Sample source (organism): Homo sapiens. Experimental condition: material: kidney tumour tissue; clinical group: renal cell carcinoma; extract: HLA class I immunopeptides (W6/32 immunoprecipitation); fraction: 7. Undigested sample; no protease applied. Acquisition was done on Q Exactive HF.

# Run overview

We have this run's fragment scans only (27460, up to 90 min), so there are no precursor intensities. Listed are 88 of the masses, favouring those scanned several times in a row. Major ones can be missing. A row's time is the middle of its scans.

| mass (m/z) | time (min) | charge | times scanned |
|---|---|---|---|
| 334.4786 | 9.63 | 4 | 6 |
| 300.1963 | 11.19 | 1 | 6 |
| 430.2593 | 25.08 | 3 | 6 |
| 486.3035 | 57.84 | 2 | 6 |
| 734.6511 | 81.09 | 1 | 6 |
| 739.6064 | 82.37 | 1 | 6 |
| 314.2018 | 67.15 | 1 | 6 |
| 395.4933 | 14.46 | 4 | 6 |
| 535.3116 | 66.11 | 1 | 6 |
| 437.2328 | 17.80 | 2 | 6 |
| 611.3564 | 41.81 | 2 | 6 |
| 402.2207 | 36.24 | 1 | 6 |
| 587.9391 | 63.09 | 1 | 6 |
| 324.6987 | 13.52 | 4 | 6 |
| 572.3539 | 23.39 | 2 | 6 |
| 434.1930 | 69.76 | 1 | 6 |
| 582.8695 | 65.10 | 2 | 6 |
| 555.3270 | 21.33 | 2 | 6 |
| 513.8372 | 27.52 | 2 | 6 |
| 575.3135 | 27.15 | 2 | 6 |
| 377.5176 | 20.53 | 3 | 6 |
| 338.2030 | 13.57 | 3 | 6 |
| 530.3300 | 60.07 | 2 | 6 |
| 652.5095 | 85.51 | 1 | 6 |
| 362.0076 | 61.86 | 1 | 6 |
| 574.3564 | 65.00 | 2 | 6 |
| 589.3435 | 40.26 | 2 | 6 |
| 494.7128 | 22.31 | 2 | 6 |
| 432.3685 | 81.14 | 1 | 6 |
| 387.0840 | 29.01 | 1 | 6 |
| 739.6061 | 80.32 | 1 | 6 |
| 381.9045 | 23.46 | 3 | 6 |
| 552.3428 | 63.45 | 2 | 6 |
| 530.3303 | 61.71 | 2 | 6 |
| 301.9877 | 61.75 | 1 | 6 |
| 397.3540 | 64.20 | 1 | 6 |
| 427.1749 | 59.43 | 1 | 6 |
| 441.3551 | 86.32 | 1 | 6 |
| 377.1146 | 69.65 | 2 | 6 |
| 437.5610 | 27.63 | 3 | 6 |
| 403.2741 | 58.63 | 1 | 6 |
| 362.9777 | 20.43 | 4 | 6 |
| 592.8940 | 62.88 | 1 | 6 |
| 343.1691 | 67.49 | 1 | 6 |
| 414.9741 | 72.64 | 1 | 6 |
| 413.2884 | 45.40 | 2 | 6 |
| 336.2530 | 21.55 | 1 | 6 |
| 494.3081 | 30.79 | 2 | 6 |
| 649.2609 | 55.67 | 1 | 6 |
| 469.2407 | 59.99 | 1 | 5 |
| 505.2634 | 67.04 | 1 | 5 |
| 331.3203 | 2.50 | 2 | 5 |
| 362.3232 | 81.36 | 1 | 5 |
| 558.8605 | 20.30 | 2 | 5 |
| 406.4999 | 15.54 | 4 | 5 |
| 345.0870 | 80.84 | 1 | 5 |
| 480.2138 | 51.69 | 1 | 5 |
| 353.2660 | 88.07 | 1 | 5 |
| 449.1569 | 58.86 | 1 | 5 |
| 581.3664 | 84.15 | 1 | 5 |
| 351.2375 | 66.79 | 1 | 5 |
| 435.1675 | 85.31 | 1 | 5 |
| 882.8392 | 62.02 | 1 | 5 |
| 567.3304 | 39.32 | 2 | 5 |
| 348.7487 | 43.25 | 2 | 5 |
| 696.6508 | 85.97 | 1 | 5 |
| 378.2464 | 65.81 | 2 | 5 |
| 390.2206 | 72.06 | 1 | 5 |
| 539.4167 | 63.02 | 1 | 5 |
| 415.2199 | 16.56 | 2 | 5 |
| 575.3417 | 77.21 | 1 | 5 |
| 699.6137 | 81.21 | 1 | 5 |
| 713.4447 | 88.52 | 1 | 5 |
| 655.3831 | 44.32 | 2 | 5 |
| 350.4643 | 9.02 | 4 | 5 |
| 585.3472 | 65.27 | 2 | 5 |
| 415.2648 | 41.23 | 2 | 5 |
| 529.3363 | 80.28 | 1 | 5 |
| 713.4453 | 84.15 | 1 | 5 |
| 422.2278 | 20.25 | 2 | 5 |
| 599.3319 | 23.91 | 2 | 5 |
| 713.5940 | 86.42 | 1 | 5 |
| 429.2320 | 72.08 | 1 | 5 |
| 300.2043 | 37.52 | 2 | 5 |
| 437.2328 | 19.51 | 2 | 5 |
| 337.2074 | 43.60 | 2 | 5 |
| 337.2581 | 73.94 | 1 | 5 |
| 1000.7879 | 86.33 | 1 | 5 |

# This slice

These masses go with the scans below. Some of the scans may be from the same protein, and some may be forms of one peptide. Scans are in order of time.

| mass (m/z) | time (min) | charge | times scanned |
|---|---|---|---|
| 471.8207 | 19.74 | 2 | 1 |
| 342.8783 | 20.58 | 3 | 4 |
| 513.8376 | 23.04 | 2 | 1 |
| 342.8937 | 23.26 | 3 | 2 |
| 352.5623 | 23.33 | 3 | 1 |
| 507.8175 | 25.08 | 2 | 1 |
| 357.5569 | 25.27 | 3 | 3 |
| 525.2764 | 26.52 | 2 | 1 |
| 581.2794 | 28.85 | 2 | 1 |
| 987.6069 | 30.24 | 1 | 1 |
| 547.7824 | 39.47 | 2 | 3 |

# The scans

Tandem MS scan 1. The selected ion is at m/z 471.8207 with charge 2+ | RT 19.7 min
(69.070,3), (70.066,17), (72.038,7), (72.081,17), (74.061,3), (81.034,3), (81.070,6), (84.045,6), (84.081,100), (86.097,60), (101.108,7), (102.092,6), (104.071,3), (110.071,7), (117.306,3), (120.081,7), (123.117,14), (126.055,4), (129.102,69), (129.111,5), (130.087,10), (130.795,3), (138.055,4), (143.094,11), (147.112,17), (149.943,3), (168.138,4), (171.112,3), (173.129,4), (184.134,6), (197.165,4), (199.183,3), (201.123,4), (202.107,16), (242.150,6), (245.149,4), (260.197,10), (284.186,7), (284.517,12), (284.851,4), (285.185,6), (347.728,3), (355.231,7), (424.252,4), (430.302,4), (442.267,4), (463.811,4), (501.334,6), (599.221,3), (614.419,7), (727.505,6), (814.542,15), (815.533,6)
Marked peaks: y1 +K = 147.11; y2 +L = 260.20; y4 +GL = 430.30; y5 +A = 501.33; y6 +L = 614.42; y7 +L = 727.51; y8 +S = 814.54; y1-H2O = 129.10; y1-NH3 = 130.09; a1 = 101.11; internal LAG = 242.15; internal LLAG = 355.23; immonium K-NH3 = 84.08; immonium L/I = 86.10
Peptide call: KSLLAGLLK
Est. probability: 0.99

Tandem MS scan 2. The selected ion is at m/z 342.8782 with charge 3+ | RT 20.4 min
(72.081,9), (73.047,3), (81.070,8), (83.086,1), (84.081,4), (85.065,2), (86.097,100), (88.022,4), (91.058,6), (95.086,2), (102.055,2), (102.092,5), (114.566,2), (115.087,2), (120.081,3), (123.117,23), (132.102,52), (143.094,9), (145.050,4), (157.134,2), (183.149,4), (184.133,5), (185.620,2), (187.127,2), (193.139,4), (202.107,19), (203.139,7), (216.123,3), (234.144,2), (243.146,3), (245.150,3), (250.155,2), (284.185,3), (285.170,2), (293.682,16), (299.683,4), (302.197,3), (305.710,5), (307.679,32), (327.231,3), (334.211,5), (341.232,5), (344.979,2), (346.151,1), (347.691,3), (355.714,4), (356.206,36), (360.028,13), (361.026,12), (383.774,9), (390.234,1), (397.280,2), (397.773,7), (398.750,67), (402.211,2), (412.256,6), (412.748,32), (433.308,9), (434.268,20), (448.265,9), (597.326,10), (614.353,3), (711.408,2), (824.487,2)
Marked peaks: y1 +L = 132.10; y2 +A = 203.14; b3^2 +RRG = 185.62; b4^2 +P = 234.14; b5 +F = 614.35; b5^2 = 307.68; b6 +P = 711.41; b6^2 = 356.21; b7 +L = 824.49; b7^2 = 412.75; b8^2 +A = 448.27; b5-NH3 = 597.33; b6-NH3^2 = 347.69; immonium L/I = 86.10; immonium F = 120.08
Peptide call: RRGPFPLAL
Est. probability: 0.50
Other contenders: RGRPFPLAL (confidence 0.45)
Another sequence also explains some of the peaks.

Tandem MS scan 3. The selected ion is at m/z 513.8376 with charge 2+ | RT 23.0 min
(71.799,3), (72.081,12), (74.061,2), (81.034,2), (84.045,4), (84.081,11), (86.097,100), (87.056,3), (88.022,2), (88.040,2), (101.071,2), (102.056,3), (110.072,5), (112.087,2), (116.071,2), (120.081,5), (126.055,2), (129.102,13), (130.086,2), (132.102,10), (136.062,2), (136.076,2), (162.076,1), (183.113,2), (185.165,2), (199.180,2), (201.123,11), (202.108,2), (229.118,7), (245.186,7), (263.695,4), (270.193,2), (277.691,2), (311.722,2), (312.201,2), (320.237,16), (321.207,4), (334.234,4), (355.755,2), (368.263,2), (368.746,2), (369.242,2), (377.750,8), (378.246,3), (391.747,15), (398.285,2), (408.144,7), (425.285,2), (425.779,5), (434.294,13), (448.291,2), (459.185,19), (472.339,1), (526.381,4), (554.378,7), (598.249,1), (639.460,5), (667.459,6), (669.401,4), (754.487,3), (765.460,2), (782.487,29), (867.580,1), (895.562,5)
Marked peaks: y1 +I = 132.10; y2 +L = 245.19; b2 +RL = 270.19; b3 +K = 398.29; b5 +GV = 554.38; b5^2 = 277.69; b6 +I = 667.46; b6^2 = 334.23; b7 +D = 782.49; b7^2 = 391.75; b8 +L = 895.56; b8^2 = 448.29; b7-NH3 = 765.46; a5 = 526.38; a7 = 754.49; a8 = 867.58; internal ID-CO = 201.12; internal ID = 229.12; immonium V = 72.08; immonium K-NH3 = 84.08; immonium L/I = 86.10; immonium D = 88.04; immonium R-NH3 = 112.09
Peptide call: RLKGVIDLI
Est. probability: 0.99

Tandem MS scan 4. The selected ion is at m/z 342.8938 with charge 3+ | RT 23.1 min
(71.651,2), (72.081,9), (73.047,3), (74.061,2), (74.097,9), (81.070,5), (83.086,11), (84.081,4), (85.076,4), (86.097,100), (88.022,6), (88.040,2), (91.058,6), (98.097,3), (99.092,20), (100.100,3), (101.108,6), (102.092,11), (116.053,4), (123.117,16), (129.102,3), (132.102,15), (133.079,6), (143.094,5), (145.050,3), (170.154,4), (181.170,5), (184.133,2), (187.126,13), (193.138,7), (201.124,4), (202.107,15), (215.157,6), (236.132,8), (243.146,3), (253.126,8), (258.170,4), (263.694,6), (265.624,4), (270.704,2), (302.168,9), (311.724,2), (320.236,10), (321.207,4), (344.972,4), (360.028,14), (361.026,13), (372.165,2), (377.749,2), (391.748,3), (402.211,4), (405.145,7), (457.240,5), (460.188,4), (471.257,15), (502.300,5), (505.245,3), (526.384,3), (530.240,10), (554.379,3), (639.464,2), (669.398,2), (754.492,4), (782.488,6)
The same neutral mass as scan 3, in a different charge state and at about the same time. Recurring here: that scan's b5, b7, b7^2 and y1.
Marked peaks: y1 +I = 132.10; b5 = 554.38; b7 +ID = 782.49; b7^2 = 391.75; a5 = 526.38; a7 = 754.49; immonium V = 72.08; immonium K-NH3 = 84.08; immonium L/I = 86.10; immonium D = 88.04; immonium K = 101.11
Peptide call: RLKGVIDLI
Est. probability: 0.60

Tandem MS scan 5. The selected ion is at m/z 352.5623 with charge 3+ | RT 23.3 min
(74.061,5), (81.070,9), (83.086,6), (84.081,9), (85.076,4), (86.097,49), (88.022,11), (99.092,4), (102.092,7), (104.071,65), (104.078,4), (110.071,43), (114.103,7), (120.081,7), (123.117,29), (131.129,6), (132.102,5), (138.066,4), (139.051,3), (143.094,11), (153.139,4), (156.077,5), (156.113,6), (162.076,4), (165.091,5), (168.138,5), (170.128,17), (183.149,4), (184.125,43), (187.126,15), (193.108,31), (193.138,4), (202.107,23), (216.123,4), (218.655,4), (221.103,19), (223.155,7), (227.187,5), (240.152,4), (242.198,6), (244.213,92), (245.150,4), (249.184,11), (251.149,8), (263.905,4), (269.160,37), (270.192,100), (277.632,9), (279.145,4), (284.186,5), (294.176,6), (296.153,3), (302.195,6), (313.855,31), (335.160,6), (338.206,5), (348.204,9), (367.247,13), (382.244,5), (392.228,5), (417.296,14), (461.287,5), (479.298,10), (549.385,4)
Marked peaks: y1 +I = 132.10; y2 +H = 269.16; y3 +L = 382.24; y4 +P = 479.30; y4^2 = 240.15; b2 +RL = 270.19; b3 +P = 367.25; b3^2 = 184.13; y2-H2O = 251.15; y4-H2O = 461.29; a2 = 242.20; internal PLH = 348.20; immonium L/I = 86.10; immonium H = 110.07
Peptide call: RLPPLPLHI
Est. probability: 0.99

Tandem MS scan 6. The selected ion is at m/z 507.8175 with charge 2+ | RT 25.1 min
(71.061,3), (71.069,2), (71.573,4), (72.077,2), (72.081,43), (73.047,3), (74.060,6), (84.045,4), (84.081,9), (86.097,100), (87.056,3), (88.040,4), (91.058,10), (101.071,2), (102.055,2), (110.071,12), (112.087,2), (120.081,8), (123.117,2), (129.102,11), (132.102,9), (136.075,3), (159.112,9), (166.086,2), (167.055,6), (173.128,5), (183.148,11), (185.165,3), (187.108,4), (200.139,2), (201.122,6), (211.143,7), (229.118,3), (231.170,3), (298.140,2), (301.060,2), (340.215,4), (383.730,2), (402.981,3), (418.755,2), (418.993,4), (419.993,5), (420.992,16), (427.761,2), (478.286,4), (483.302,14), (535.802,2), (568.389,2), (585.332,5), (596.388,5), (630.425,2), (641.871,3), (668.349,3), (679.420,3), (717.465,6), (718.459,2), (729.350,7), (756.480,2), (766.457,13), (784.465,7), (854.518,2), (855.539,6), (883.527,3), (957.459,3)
Marked peaks: y1 +L = 132.10; y2 +V = 231.17; b4 = 483.30; b5 +I = 596.39; b7 +TS = 784.47; b8 +V = 883.53; b6-H2O = 679.42; b6-H2O^2 = 340.22; b7-H2O = 766.46; b7-H2O^2 = 383.73; a5 = 568.39; a8 = 855.54; internal SV-CO = 159.11; internal SV = 187.11; immonium V = 72.08; immonium T = 74.06; immonium L/I = 86.10; immonium N = 87.06; immonium R-NH3 = 112.09
Peptide call: RVINITSVL
Est. probability: 0.90

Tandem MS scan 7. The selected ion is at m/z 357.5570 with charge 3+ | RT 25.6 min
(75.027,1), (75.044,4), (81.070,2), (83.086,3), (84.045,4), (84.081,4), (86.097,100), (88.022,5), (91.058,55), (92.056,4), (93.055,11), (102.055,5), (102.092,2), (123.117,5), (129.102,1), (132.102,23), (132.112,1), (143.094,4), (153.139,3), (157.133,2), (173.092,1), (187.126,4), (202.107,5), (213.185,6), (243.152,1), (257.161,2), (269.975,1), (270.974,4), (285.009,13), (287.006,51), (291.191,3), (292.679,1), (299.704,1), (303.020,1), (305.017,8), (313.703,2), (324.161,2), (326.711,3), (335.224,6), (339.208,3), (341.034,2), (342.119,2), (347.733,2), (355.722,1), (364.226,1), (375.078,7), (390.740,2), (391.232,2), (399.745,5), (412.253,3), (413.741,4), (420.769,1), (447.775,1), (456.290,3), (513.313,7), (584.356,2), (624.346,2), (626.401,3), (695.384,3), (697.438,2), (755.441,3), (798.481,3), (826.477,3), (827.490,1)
Marked peaks: y1 +L = 132.10; b4 = 513.31; b4^2 = 257.16; b5 +L = 626.40; b5^2 = 313.70; b6 +E = 755.44; b7 +A = 826.48; b7^2 = 413.74; a7 = 798.48; immonium E-H2O = 84.05; immonium K-NH3 = 84.08; immonium L/I = 86.10; immonium E = 102.06
Peptide call: RLKDLEALL
Est. probability: 0.95

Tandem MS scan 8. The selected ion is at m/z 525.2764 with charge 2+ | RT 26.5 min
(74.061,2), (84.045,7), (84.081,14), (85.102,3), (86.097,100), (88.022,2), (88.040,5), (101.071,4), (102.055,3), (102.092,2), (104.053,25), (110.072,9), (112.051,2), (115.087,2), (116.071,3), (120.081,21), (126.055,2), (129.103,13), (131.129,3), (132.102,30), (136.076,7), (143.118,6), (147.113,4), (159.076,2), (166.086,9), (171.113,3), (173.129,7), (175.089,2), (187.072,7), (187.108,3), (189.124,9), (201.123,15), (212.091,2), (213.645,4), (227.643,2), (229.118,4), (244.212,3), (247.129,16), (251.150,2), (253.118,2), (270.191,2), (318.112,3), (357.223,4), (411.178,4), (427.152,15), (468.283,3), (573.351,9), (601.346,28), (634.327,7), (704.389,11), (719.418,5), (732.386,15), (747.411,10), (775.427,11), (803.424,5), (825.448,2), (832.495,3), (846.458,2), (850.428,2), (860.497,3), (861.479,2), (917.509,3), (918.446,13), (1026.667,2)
Marked peaks: y1 +I = 132.10; y2 +D = 247.13; b2 +RL = 270.19; b3 +S = 357.22; b4^2 +P = 227.64; b5 +F = 601.35; b6 +M = 732.39; b7 +A = 803.42; b8 +D = 918.45; y2-H2O = 229.12; a5 = 573.35; a6 = 704.39; a7 = 775.43; internal AD-CO = 159.08; internal LS-CO = 173.13; internal AD = 187.07; internal LS = 201.12; internal MAD = 318.11; immonium L/I = 86.10; immonium D = 88.04; immonium M = 104.05; immonium F = 120.08
Peptide call: RLSPFMADI
Est. probability: 0.99

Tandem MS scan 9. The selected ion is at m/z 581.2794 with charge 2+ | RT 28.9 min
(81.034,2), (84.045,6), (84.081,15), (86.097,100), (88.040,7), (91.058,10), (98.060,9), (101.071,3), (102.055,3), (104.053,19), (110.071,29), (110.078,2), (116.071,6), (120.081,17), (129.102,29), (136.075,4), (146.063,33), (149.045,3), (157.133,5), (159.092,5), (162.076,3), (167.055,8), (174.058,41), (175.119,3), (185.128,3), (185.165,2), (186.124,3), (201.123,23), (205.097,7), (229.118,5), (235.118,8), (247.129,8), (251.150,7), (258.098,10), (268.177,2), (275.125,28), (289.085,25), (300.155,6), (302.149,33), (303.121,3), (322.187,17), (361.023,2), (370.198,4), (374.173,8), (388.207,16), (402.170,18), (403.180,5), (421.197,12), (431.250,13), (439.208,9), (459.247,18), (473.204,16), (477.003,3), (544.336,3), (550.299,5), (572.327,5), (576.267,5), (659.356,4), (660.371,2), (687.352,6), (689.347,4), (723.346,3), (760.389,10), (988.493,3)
Marked peaks: y1 +W = 205.10; y2 +P = 302.15; y3 +H = 439.21; y4 +H = 576.27; y5 +I = 689.35; y6 +A = 760.39; y8 +DI = 988.49; b1 +[Acetyl]-M = 174.06; b2 +D = 289.09; b3 +I = 402.17; b4 +A = 473.20; b6 +IH = 723.35; y3-H2O = 421.20; a1 = 146.06; a3 = 374.17; internal IA-CO = 157.13; internal IA = 185.13; internal DI-CO = 201.12; internal DI = 229.12; internal HP = 235.12; internal HH-CO = 247.13; internal IH = 251.15; internal HH = 275.13; internal DIA = 300.16; internal AIH = 322.19; internal IHH = 388.21; internal AIHH = 459.25; immonium L/I = 86.10; immonium D = 88.04; immonium M = 104.05; immonium H = 110.07; immonium W = 159.09
Peptide call: [Acetyl]-MDIAIHHPW
Est. probability: 0.99

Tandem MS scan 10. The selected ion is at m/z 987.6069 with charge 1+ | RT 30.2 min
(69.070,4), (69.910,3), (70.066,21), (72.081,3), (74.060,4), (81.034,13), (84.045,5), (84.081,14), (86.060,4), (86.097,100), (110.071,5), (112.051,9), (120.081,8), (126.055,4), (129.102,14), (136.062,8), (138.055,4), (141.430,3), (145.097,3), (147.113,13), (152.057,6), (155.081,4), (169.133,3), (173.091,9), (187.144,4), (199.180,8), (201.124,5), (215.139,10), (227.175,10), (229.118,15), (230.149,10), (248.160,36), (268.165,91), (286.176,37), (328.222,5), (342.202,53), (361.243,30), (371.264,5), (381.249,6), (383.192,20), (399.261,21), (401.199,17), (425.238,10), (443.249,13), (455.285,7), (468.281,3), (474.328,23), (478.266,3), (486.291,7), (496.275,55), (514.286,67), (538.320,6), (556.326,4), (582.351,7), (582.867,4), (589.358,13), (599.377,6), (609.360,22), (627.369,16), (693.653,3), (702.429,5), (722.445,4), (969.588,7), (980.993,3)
Marked peaks: y1 +K = 147.11; y2 +T = 248.16; y3 +L = 361.24; y4 +I = 474.33; y5 +D = 589.36; b2 +AT = 173.09; b3 +I = 286.18; b4 +I = 399.26; b5 +D = 514.29; b6 +I = 627.37; y1-H2O = 129.10; y2-H2O = 230.15; b4-H2O = 381.25; b5-H2O = 496.28; b6-H2O = 609.36; b7-H2O = 722.45; a2 = 145.10; a4 = 371.26; a5 = 486.29; a6 = 599.38; precursor-H2O = 969.59; internal TI-CO = 187.14; internal II-CO = 199.18; internal ID-CO = 201.12; internal TI = 215.14; internal II = 227.18; internal ID = 229.12; internal TII = 328.22; internal IID = 342.20; internal TIID = 443.25; internal IIDI = 455.29; immonium T = 74.06; immonium K-NH3 = 84.08; immonium L/I = 86.10
Peptide call: ATIIDILTK
Est. probability: 0.99

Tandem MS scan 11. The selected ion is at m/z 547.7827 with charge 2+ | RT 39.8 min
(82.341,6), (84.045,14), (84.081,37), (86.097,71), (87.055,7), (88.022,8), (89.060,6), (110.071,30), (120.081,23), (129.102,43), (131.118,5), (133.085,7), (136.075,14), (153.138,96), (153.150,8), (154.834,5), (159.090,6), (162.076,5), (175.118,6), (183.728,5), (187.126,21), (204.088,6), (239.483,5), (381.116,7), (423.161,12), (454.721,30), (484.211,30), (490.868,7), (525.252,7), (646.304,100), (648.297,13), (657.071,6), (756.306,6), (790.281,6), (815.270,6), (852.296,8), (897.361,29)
Marked peaks: no assignments
Peptide call: no confident match

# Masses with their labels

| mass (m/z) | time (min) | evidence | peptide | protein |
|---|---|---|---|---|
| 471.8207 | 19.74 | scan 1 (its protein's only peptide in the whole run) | KSLLAGLLK | AKT2 (rests on one peptide) |
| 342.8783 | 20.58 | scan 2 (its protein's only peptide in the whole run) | RRGPFPLAL (uncertain) | TMED10, if the peptide is right (rests on one peptide) |
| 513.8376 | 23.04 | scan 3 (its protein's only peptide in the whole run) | RLKGVIDLI | EIF4G1 (rests on one peptide) |
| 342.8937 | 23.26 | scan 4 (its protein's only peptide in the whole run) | RLKGVIDLI (uncertain) | EIF4G1, if the peptide is right (rests on one peptide) |
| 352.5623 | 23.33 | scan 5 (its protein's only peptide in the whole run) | RLPPLPLHI | PHACTR4 (rests on one peptide) |
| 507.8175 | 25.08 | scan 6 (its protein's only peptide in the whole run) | RVINITSVL | RDH5 (rests on one peptide) |
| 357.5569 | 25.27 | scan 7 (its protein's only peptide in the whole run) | RLKDLEALL | LMNA (rests on one peptide) |
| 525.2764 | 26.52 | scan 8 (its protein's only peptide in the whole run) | RLSPFMADI | FLNA (rests on one peptide) |
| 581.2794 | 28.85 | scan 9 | [Acetyl]-MDIAIHHPW | CRYAB |
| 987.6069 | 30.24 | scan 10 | ATIIDILTK | ANXA1 |
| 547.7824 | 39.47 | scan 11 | unknown | - |